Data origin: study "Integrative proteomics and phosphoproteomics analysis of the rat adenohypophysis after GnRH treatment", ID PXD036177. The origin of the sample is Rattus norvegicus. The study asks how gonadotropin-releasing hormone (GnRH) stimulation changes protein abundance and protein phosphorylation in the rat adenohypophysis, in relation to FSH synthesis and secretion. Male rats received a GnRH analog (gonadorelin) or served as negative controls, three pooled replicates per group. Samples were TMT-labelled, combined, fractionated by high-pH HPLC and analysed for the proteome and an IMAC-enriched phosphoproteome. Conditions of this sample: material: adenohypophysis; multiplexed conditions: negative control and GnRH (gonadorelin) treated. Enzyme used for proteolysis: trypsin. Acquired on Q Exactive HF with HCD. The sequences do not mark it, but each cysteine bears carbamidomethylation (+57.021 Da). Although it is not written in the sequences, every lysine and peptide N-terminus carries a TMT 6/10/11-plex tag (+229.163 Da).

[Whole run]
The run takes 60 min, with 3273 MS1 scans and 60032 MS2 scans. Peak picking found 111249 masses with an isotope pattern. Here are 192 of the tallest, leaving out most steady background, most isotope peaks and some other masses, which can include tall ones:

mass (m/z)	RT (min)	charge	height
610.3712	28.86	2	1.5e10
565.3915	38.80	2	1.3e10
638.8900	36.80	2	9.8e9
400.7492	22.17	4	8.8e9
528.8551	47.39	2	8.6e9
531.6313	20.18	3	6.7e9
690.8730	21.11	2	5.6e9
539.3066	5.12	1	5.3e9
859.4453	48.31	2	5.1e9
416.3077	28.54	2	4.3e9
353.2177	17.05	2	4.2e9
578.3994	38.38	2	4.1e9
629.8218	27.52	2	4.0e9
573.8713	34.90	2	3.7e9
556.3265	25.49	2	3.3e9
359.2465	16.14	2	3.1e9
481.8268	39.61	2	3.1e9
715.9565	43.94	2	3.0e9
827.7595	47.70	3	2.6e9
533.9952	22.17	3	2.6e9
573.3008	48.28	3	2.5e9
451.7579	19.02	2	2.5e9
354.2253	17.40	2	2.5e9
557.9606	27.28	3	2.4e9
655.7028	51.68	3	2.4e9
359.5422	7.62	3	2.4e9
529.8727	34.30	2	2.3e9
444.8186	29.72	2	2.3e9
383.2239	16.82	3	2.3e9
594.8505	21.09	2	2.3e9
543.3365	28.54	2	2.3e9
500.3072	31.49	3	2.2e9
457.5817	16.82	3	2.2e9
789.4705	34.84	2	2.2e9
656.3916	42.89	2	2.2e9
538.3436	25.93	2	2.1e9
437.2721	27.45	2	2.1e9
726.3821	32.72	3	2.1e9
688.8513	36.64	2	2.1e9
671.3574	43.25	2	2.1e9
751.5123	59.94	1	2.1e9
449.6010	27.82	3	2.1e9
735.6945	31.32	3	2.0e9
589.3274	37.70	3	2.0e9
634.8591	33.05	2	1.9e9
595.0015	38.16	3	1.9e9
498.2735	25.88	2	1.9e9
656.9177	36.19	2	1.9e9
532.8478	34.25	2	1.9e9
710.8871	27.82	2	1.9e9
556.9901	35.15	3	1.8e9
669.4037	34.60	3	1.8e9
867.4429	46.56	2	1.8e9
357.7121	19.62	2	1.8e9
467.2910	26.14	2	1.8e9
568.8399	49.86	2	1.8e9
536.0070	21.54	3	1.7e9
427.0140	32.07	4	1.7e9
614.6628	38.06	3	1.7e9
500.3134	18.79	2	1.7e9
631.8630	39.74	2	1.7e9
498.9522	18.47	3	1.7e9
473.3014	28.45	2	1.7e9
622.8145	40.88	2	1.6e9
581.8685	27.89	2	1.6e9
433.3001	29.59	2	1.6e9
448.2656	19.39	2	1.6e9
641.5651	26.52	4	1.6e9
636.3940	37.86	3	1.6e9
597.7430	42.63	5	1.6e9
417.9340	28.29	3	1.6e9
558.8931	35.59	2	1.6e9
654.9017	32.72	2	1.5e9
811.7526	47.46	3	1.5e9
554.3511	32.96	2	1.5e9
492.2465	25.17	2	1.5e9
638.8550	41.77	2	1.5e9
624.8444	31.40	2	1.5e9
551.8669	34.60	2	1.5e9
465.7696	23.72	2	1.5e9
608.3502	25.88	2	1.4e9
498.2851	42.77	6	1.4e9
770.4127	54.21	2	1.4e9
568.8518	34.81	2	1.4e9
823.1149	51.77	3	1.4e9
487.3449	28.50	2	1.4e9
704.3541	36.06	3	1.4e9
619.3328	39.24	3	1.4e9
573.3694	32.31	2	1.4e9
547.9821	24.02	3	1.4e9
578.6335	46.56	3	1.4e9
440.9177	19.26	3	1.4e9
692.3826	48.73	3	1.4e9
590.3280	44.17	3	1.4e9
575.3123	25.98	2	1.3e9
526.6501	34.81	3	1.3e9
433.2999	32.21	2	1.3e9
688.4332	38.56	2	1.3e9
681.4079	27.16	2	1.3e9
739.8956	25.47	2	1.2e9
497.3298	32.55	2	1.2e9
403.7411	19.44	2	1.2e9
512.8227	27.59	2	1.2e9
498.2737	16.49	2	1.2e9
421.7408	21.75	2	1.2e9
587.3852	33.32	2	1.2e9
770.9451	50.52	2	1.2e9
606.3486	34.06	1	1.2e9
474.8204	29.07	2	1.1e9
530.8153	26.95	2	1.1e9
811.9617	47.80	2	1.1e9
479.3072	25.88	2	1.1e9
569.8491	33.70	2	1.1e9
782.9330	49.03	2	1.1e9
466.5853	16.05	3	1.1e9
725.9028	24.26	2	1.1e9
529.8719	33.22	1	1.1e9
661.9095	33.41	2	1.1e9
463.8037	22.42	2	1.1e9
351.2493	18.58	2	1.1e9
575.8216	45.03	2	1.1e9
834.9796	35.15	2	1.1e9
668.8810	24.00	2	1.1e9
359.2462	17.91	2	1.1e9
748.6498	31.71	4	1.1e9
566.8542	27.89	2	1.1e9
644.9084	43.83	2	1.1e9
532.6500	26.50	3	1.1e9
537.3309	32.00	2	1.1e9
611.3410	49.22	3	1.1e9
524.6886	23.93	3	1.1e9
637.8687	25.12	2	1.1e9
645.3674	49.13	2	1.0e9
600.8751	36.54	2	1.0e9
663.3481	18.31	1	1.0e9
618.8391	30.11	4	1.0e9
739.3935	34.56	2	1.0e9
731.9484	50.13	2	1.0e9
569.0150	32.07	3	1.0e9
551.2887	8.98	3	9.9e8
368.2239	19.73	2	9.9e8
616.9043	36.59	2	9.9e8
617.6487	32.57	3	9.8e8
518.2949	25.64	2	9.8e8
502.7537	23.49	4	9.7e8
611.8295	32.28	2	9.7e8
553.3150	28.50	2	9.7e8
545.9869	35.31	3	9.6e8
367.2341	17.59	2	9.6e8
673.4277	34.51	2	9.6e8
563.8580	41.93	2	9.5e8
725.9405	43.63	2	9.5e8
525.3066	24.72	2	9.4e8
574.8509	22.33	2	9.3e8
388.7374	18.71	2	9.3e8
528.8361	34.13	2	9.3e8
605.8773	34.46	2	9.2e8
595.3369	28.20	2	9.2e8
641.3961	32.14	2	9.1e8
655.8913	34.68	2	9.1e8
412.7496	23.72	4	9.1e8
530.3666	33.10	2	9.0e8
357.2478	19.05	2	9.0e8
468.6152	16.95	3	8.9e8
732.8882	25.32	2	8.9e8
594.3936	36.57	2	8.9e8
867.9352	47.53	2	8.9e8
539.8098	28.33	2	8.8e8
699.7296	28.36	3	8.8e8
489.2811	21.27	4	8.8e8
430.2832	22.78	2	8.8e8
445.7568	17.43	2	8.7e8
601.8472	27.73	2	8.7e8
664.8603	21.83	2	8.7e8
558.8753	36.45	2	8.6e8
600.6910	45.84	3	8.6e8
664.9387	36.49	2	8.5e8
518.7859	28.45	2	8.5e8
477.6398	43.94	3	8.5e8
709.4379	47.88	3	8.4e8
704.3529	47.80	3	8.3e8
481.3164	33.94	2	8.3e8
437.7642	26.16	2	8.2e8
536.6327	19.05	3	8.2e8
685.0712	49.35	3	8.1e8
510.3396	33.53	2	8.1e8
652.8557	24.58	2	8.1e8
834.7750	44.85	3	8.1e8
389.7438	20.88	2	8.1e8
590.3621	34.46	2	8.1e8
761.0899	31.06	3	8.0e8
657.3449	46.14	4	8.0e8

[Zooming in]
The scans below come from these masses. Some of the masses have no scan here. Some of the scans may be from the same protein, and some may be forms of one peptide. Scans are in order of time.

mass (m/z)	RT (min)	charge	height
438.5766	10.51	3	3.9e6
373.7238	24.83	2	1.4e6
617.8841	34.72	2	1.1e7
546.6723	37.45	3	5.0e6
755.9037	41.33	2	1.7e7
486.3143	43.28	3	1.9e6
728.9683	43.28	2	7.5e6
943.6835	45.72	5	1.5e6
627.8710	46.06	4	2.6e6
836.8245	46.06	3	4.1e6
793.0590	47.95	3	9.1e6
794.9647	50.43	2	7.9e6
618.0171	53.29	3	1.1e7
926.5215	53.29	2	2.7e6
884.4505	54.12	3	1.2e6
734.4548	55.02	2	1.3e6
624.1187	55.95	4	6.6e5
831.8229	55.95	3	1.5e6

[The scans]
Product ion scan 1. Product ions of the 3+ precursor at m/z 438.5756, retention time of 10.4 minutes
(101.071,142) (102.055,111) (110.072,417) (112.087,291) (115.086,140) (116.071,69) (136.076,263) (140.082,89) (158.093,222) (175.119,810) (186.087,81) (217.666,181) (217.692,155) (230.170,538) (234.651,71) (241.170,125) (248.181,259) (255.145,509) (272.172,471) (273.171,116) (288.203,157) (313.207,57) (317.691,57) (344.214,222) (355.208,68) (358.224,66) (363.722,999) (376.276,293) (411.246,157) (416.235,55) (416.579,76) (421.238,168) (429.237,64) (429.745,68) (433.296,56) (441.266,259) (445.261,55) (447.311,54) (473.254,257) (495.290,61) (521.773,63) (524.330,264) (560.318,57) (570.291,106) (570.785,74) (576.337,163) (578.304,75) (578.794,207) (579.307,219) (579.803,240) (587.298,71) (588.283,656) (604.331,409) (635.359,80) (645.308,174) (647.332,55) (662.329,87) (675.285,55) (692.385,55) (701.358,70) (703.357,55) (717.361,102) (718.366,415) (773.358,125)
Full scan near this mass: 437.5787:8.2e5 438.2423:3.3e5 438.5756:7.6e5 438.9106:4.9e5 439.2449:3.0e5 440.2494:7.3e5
Interpreted peaks:
175.119 → y1
272.172 → y2
363.722 → y6^2+
421.238 → y7^2+
344.214 → b1
473.254 → b2
588.283 → b3
645.308 → b4
773.358 → b5
521.773 → b7^2+
158.093 → y1-NH3
255.145 → y2-NH3
411.246 → y3-NH3
524.330 → y4-NH3
355.208 → y6-NH3^2+
445.261 → a2
186.087 → internal GQ
101.071 → Imm-Q
102.055 → Imm-E
112.087 → Imm-R-NH3
230.170 → intact tag
Peptide: NEDGQLRPR 85%

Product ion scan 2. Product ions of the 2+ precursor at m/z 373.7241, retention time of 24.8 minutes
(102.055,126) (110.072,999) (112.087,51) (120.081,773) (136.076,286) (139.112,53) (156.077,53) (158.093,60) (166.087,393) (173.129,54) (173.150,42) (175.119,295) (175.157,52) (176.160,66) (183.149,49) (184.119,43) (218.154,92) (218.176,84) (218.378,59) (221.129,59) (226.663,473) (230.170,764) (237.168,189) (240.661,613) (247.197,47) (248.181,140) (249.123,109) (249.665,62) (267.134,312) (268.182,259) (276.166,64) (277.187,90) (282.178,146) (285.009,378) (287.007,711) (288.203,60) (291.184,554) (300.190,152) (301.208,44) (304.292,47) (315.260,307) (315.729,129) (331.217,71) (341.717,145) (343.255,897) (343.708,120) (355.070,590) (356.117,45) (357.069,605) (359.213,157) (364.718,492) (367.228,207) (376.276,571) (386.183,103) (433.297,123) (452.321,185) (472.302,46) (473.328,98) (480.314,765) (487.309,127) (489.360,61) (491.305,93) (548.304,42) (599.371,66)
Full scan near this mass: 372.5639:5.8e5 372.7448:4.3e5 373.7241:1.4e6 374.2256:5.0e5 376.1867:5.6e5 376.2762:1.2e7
Interpreted peaks: no assignments
Peptide: unidentified

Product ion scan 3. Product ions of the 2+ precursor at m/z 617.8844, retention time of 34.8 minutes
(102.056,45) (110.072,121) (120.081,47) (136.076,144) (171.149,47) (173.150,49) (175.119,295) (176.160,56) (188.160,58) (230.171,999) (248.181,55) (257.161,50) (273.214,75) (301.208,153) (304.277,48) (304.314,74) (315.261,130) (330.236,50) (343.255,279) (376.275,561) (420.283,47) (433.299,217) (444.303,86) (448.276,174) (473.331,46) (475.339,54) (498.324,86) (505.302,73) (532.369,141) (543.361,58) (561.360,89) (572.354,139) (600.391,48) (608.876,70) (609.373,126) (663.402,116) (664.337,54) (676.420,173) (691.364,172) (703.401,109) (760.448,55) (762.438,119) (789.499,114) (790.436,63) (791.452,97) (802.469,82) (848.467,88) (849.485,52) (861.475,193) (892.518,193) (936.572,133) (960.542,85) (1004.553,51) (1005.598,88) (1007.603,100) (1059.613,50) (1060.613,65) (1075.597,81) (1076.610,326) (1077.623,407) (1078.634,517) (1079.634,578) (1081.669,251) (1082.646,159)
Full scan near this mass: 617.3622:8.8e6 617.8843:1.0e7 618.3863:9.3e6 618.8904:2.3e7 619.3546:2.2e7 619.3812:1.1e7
Interpreted peaks:
376.275 → y1
433.299 → y2
532.369 → y3
663.402 → y4
791.452 → y5
892.518 → y6
343.255 → b1
444.303 → b2
572.354 → b3
703.401 → b4
802.469 → b5
315.261 → a1
608.876 → p-H2O^2+
609.373 → p-NH3^2+
230.171 → intact tag
Peptide: LTQMVGK 99%

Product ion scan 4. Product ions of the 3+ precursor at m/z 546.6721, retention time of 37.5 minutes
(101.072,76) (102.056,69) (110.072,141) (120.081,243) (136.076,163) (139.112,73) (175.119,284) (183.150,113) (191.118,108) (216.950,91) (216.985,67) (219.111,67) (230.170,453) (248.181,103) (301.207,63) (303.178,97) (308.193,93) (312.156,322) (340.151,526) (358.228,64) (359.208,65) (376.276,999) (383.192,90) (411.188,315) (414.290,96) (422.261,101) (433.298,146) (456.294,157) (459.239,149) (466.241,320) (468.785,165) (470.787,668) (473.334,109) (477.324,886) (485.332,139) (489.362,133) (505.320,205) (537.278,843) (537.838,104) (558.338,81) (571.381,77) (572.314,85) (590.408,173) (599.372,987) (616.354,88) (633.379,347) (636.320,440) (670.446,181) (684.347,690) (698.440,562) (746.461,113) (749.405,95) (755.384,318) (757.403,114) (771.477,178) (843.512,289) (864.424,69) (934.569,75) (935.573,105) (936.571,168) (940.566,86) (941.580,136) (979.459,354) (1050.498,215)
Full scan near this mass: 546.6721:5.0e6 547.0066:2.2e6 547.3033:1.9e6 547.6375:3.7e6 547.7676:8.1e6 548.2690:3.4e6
Interpreted peaks:
376.276 → y1
505.320 → y2
633.379 → y3
746.461 → y4
843.512 → y5
422.261 → y5^2+
940.566 → y6
470.787 → y6^2+
301.207 → b1
414.290 → b2
485.332 → b3
599.372 → b4
698.440 → b5
616.354 → y3-NH3
571.381 → a4
670.446 → a5
101.072 → Imm-Q
102.056 → Imm-E
230.170 → intact tag
Peptide: AIANVPPIQEK 99%

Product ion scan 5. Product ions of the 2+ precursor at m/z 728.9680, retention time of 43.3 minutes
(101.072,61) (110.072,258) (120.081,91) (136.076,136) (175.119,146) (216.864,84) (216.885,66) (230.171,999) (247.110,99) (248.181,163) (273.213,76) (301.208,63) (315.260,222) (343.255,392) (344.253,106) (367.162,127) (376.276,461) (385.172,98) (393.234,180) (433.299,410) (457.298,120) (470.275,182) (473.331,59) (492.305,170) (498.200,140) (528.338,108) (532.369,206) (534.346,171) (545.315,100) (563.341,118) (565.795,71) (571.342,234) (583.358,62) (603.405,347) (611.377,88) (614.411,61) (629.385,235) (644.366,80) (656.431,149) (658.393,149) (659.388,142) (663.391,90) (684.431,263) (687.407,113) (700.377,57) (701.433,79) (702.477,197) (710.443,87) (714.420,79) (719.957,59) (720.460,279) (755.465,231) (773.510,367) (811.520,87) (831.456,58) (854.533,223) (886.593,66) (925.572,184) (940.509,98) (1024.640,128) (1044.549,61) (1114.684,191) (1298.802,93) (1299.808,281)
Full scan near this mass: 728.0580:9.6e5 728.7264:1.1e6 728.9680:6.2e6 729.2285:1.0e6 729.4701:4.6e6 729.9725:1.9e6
Interpreted peaks:
376.276 → y1
433.299 → y2
532.369 → y3
603.405 → y4
702.477 → y5
773.510 → y6
886.593 → y7
1114.684 → y9
343.255 → b1
457.298 → b2
571.342 → b3
684.431 → b4
755.465 → b5
854.533 → b6
925.572 → b7
1024.640 → b8
315.260 → a1
656.431 → a4
719.957 → p-H2O^2+
720.460 → p-NH3^2+
230.171 → intact tag
Peptide: INNIAVAVGK 99%

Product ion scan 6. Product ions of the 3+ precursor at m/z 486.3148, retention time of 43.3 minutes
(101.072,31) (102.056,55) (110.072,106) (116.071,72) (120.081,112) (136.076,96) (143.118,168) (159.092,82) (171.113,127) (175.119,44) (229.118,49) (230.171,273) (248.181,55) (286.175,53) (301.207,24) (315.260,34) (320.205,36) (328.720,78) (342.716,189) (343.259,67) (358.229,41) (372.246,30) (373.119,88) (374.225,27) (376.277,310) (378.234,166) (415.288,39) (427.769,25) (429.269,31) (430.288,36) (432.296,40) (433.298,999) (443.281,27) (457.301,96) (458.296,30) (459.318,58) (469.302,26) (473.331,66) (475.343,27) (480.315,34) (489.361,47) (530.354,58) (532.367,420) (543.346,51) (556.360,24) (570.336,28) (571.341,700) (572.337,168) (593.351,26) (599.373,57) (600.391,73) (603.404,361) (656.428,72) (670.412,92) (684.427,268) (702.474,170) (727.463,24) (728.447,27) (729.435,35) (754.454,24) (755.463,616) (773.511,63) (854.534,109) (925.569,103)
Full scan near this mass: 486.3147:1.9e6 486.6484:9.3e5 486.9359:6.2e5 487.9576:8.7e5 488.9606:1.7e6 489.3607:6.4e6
The same neutral mass as scan 5, in a different charge state and at about the same time. Shared peaks include that scan's b6, b7, y1, y2, y3, y4, y5 and y6.
Interpreted peaks:
376.277 → y1
433.298 → y2
532.367 → y3
603.404 → y4
702.474 → y5
773.511 → y6
343.259 → b1
457.301 → b2
571.341 → b3
684.427 → b4
755.463 → b5
854.534 → b6
925.569 → b7
415.288 → y2-H2O
315.260 → a1
543.346 → a3
656.428 → a4
727.463 → a5
480.315 → p-H2O^3+
143.118 → internal AV-CO
171.113 → internal AV
230.171 → intact tag
Peptide: INNIAVAVGK 99%

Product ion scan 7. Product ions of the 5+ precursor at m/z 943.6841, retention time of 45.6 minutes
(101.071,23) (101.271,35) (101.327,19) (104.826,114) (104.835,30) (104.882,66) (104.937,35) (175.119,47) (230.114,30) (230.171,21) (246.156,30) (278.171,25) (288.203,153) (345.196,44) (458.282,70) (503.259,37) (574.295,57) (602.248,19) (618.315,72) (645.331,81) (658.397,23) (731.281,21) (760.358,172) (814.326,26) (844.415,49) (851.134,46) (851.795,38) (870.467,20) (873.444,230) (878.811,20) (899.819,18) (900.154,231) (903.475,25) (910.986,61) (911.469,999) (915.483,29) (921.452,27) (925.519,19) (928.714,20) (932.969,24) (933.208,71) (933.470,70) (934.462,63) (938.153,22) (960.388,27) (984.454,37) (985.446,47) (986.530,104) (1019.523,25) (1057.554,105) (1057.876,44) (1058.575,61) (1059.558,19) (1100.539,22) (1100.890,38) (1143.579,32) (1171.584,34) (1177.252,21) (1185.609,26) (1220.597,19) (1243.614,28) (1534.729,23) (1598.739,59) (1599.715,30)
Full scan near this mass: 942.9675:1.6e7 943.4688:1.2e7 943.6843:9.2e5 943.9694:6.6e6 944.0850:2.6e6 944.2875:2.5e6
Interpreted peaks:
175.119 → y1
246.156 → y2
503.259 → y4
574.295 → y5
645.331 → y6
760.358 → y7
873.444 → y8
986.530 → y9
1057.554 → y10
1185.609 → y11
458.282 → b2
851.134 → b19^3+
900.154 → b20^3+
1143.579 → b26^3+
1177.252 → b27^3+
1243.614 → b29^3+
602.248 → internal PPYDE
101.071 → Imm-Q
230.171 → intact tag
Peptide: EVPPPQQPLRPPSPAEDEKM[Oxidation]PPYDEETQAIIDAAQEAR 90%

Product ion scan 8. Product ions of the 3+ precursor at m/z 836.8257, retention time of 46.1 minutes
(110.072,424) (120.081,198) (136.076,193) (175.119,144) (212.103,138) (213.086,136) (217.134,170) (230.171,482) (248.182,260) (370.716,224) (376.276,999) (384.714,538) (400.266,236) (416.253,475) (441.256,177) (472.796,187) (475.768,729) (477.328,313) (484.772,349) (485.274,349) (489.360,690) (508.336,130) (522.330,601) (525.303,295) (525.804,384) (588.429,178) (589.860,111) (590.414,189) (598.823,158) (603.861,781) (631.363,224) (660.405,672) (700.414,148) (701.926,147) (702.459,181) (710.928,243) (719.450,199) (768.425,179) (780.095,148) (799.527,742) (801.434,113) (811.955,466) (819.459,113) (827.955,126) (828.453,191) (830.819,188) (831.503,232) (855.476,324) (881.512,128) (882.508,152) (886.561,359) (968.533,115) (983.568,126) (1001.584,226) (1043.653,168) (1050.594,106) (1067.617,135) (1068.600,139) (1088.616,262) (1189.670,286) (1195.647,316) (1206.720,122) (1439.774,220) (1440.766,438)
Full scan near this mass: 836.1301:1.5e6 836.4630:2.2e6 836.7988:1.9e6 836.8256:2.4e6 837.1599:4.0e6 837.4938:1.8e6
Interpreted peaks:
376.276 → y1
489.360 → y2
588.429 → y3
799.527 → y5
400.266 → y5^2+
886.561 → y6
1001.584 → y7
1088.616 → y8
1189.670 → y9
831.503 → b3
416.253 → b3^2+
472.796 → b4^2+
1043.653 → b5
522.330 → b5^2+
1206.720 → b6
603.861 → b6^2+
660.405 → b7^2+
710.928 → b8^2+
811.955 → b10^2+
855.476 → b11^2+
983.568 → y7-H2O
701.926 → b8-H2O^2+
830.819 → p-H2O^3+
212.103 → internal PN
136.076 → Imm-Y
230.171 → intact tag
Peptide: KEDLVYLTSDSPNVLK 99%

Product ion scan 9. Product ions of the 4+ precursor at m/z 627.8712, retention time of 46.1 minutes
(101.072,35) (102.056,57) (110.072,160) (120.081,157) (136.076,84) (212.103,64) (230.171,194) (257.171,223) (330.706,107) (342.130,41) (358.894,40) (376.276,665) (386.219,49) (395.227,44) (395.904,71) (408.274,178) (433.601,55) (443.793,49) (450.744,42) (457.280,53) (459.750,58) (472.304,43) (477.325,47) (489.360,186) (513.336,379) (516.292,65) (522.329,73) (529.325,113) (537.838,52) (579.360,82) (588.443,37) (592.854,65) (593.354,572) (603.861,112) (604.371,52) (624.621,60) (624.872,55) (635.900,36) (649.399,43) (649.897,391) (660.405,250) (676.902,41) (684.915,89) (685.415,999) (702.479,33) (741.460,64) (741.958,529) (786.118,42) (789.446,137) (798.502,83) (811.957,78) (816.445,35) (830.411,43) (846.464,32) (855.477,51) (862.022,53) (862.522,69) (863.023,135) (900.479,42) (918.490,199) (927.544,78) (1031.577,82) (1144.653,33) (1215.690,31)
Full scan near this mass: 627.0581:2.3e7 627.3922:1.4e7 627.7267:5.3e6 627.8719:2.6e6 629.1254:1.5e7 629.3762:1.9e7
Same neutral mass as scan 8, in a different charge state and at about the same time. Recurring here: that scan's b5^2+, b6^2+, b7^2+, b10^2+, b11^2+, y1 and y2.
Interpreted peaks:
376.276 → y1
489.360 → y2
702.479 → y4
522.329 → b5^2+
603.861 → b6^2+
660.405 → b7^2+
811.957 → b10^2+
855.477 → b11^2+
846.464 → b11-H2O^2+
102.056 → Imm-E
136.076 → Imm-Y
230.171 → intact tag
Peptide: KEDLVYLTSDSPNVLK 99%

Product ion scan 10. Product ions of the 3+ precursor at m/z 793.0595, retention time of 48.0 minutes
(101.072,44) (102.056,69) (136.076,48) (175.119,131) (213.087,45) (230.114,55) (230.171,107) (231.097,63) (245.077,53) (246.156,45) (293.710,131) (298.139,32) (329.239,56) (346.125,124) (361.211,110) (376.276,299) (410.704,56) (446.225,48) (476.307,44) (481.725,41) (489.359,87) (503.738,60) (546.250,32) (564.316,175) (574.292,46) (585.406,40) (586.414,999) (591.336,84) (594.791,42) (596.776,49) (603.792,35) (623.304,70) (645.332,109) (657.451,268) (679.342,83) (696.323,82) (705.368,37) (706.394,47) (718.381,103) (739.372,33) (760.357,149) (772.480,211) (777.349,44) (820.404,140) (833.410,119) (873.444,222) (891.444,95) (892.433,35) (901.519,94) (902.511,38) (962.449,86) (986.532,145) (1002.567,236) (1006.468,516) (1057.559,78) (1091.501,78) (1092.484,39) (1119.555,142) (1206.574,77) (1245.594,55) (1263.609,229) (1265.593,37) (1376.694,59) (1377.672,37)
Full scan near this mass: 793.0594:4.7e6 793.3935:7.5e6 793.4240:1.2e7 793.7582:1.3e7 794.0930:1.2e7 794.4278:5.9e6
Against scan 7, this peptide measures about 2337.23 Da lighter. Recurring here: scan 7's y1, y2, y5, y6, y7, y8, y9 and y10.
Interpreted peaks:
175.119 → y1
246.156 → y2
574.292 → y5
645.332 → y6
760.357 → y7
873.444 → y8
986.532 → y9
1057.559 → y10
361.211 → b1
718.381 → b4
833.410 → b5
962.449 → b6
1091.501 → b7
101.072 → Imm-Q
102.056 → Imm-E
136.076 → Imm-Y
230.171 → intact tag
Peptide: MPPYDEETQAIIDAAQEAR 99%

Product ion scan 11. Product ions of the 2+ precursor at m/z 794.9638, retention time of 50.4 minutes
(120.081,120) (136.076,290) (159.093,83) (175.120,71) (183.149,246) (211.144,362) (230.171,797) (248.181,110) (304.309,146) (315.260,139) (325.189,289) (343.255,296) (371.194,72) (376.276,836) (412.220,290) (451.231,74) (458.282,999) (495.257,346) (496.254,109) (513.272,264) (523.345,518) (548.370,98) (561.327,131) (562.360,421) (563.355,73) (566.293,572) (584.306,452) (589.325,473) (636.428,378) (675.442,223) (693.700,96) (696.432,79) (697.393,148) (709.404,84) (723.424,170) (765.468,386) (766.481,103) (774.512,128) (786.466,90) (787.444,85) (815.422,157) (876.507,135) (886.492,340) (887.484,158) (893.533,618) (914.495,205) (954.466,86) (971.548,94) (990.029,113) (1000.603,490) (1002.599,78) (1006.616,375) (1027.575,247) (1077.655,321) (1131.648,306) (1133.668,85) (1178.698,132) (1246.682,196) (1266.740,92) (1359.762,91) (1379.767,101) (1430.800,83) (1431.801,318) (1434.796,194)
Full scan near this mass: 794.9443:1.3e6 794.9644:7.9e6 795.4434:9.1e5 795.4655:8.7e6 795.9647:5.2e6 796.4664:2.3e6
Interpreted peaks:
376.276 → y1
562.360 → y2
675.442 → y3
774.512 → y4
1000.603 → y6
1131.648 → y7
1246.682 → y8
343.255 → b1
458.282 → b2
589.325 → b3
815.422 → b5
914.495 → b6
1027.575 → b7
315.260 → a1
561.327 → a3
886.492 → a6
786.466 → p-NH3^2+
159.093 → Imm-W
230.171 → intact tag
Peptide: LDMPEVLWK 99%

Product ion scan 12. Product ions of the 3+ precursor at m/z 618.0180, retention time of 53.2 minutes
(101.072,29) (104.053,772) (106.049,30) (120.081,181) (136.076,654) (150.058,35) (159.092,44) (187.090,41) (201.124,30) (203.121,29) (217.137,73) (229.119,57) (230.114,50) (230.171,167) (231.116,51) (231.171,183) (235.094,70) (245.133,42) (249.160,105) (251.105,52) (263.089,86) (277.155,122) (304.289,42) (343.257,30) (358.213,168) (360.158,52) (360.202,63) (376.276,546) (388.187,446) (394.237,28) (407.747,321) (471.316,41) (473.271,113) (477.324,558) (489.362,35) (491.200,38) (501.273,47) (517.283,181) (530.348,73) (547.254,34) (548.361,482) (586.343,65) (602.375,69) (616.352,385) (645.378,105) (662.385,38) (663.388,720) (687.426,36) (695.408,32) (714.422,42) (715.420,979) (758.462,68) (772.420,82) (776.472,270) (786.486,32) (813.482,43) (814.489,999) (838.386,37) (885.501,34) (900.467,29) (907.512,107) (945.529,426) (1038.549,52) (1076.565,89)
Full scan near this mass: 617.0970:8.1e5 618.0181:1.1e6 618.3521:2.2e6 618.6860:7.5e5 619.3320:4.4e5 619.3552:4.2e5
Interpreted peaks:
376.276 → y1
477.324 → y2
548.361 → y3
663.388 → y4
776.472 → y5
907.512 → y6
1038.549 → y7
517.283 → b3
616.352 → b4
715.420 → b5
814.489 → b6
945.529 → b7
1076.565 → b8
530.348 → y3-H2O
645.378 → y4-H2O
758.462 → y5-H2O
687.426 → a5
201.124 → internal LD-CO
203.121 → internal VM-CO
217.137 → internal ML-CO
229.119 → internal LD
231.116 → internal VM
235.094 → internal MM-CO
245.133 → internal ML
263.089 → internal MM
360.158 → internal MLD
491.200 → internal MMLD
104.053 → Imm-M
230.171 → intact tag
Peptide: TADVVVMMLDATK 99%

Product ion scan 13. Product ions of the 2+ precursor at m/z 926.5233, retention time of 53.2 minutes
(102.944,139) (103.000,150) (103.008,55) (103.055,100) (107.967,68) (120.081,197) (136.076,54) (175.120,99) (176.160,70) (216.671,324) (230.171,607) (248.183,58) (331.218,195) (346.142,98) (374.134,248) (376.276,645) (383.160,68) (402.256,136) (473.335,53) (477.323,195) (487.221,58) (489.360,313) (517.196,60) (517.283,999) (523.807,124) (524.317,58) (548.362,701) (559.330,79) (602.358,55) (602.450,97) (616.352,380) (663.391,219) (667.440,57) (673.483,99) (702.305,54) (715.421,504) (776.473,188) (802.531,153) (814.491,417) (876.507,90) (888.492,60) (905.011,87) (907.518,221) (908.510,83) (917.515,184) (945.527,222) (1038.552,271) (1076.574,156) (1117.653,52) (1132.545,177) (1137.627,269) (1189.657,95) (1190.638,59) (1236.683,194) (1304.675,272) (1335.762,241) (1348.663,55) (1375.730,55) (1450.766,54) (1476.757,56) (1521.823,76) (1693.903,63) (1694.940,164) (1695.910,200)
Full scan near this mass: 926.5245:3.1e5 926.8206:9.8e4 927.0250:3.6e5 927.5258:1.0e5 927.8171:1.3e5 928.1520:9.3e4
Same neutral mass as scan 12, in a different charge state and at about the same time. The peaks in common include that scan's b8, y1, y2, y3, y4, y5, y6 and y7.
Interpreted peaks:
376.276 → y1
477.323 → y2
548.362 → y3
663.391 → y4
776.473 → y5
907.518 → y6
1038.552 → y7
1137.627 → y8
1236.683 → y9
1335.762 → y10
1450.766 → y11
1521.823 → y12
331.218 → b1
402.256 → b2
517.283 → b3
616.352 → b4
715.421 → b5
814.491 → b6
945.527 → b7
1076.574 → b8
1189.657 → b9
1304.675 → b10
1375.730 → b11
1476.757 → b12
917.515 → p-H2O^2+
230.171 → intact tag
Peptide: TADVVVMMLDATK 99%

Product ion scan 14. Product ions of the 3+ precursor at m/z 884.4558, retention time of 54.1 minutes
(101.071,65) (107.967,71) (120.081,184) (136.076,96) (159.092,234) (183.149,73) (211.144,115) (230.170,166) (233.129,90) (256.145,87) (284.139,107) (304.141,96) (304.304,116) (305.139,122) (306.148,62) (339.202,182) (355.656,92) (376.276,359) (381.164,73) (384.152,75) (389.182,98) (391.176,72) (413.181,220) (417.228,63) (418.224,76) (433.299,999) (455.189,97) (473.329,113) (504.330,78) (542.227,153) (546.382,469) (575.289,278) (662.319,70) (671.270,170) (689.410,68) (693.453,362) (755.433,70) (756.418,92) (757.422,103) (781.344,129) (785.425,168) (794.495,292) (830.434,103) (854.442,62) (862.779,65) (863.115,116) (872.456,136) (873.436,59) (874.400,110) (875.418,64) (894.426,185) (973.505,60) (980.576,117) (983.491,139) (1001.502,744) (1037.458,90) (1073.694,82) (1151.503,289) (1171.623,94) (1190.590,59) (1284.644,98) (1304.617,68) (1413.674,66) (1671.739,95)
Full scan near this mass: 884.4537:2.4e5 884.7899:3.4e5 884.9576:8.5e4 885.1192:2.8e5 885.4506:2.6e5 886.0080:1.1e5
Interpreted peaks:
376.276 → y1
433.299 → y2
546.382 → y3
693.453 → y4
794.495 → y5
980.576 → y6
575.289 → b3
785.425 → b5
872.456 → b6
1001.502 → b7
1284.644 → b9
1413.674 → b10
854.442 → b6-H2O
983.491 → b7-H2O
973.505 → a7
183.149 → internal PL-CO
211.144 → internal PL
256.145 → internal PW-CO
284.139 → internal PW
413.181 → internal EPW
542.227 → internal EPWE
671.270 → internal PWEEE
120.081 → Imm-F
159.092 → Imm-W
230.170 → intact tag
Peptide: ETDPLSEPWEEEWTFLGK 90%

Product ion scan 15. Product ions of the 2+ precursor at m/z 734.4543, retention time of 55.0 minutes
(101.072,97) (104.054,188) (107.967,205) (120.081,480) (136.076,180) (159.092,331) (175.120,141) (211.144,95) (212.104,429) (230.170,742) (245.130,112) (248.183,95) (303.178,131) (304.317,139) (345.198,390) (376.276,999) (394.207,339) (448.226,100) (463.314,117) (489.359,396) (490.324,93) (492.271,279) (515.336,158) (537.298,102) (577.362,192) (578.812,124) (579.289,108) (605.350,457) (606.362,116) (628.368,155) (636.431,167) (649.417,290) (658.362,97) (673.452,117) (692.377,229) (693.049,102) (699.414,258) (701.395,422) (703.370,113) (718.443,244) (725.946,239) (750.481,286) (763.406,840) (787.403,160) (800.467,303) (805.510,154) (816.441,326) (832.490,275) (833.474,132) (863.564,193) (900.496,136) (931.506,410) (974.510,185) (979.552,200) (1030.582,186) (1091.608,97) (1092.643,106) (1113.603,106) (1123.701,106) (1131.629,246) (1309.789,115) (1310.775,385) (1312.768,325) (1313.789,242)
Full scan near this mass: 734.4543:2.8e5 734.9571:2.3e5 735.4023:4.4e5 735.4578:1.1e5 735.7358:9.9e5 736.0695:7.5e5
Interpreted peaks:
376.276 → y1
489.359 → y2
636.431 → y3
750.481 → y4
863.564 → y5
1123.701 → y7
345.198 → b1
492.271 → b2
605.350 → b3
718.443 → b4
832.490 → b5
979.552 → b6
1092.643 → b7
577.362 → a3
725.946 → p-NH3^2+
120.081 → Imm-F
230.170 → intact tag
Peptide: DFLLNFLK 99%

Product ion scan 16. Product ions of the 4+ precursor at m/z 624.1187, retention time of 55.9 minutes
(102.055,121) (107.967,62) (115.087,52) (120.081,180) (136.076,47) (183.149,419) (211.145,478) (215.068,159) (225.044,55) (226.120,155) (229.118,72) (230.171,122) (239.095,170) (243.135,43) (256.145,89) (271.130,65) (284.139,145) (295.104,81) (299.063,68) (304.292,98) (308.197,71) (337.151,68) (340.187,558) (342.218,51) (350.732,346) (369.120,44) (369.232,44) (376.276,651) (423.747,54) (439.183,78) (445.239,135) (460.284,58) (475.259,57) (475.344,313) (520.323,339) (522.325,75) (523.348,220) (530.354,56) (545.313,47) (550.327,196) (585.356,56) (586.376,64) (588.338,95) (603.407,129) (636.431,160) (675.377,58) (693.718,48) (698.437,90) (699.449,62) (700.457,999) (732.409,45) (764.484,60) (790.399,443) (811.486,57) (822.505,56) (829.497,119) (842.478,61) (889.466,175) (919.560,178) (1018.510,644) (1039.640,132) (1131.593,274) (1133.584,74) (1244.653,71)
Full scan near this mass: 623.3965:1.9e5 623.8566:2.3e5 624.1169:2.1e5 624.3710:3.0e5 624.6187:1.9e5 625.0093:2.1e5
Interpreted peaks:
376.276 → y1
475.344 → y2
603.407 → y3
700.457 → y4
350.732 → y4^2+
829.497 → y5
1039.640 → y7
520.323 → y7^2+
475.259 → b2
588.338 → b3
675.377 → b4
790.399 → b5
889.466 → b6
1018.510 → b7
1131.593 → b8
586.376 → y3-NH3
342.218 → y4-NH3^2+
811.486 → y5-H2O
183.149 → internal IP-CO
211.145 → internal IP
226.120 → internal PQ
229.118 → internal VE
243.135 → internal EL
308.197 → internal PLP
340.187 → internal PLE
550.327 → internal PLPLE
102.055 → Imm-E
230.171 → intact tag
Peptide: MNLSDVELIPLPLEPQVK 99%

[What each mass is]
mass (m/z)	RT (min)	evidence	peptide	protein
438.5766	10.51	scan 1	NEDGQLRPR	-
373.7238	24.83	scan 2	no label	-
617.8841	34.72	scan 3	LTQMVGK	Nelfb
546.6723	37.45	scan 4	AIANVPPIQEK	Crnkl1
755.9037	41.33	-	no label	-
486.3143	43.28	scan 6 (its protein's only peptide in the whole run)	INNIAVAVGK	Gpr180 (rests on one peptide)
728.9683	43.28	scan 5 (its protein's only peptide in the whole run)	INNIAVAVGK	Gpr180 (rests on one peptide)
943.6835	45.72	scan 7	EVPPPQQPLRPPSPAEDEKM[Oxidation]PPYDEETQAIIDAAQEAR	Prkcsh
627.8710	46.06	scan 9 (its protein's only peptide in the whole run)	KEDLVYLTSDSPNVLK	Trmt10a (rests on one peptide)
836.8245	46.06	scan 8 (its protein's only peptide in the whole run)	KEDLVYLTSDSPNVLK	Trmt10a (rests on one peptide)
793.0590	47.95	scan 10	MPPYDEETQAIIDAAQEAR	Prkcsh
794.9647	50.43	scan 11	LDMPEVLWK	Crnkl1
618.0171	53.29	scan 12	TADVVVMMLDATK	Drg2
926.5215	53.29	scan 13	TADVVVMMLDATK	Drg2
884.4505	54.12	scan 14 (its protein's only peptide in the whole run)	ETDPLSEPWEEEWTFLGK	Map4k2 (rests on one peptide)
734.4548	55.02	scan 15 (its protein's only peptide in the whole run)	DFLLNFLK	Cln5 (rests on one peptide)
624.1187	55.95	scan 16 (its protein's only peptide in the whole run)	MNLSDVELIPLPLEPQVK	Pik3c3 (rests on one peptide)
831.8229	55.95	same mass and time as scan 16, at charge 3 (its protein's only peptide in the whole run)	MNLSDVELIPLPLEPQVK	Pik3c3 (rests on one peptide)

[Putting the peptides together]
- Scans 4 and 11: 2 peptides of Crooked neck-like protein 1 (Crnkl1, P63155). These scans cover residues 356-366 and 511-519 of its 690 residues.
- Scans 7 and 10: 2 peptides of Glucosidase 2 subunit beta (Prkcsh, F7EM53). These scans cover residues 334-371 of its 525 residues.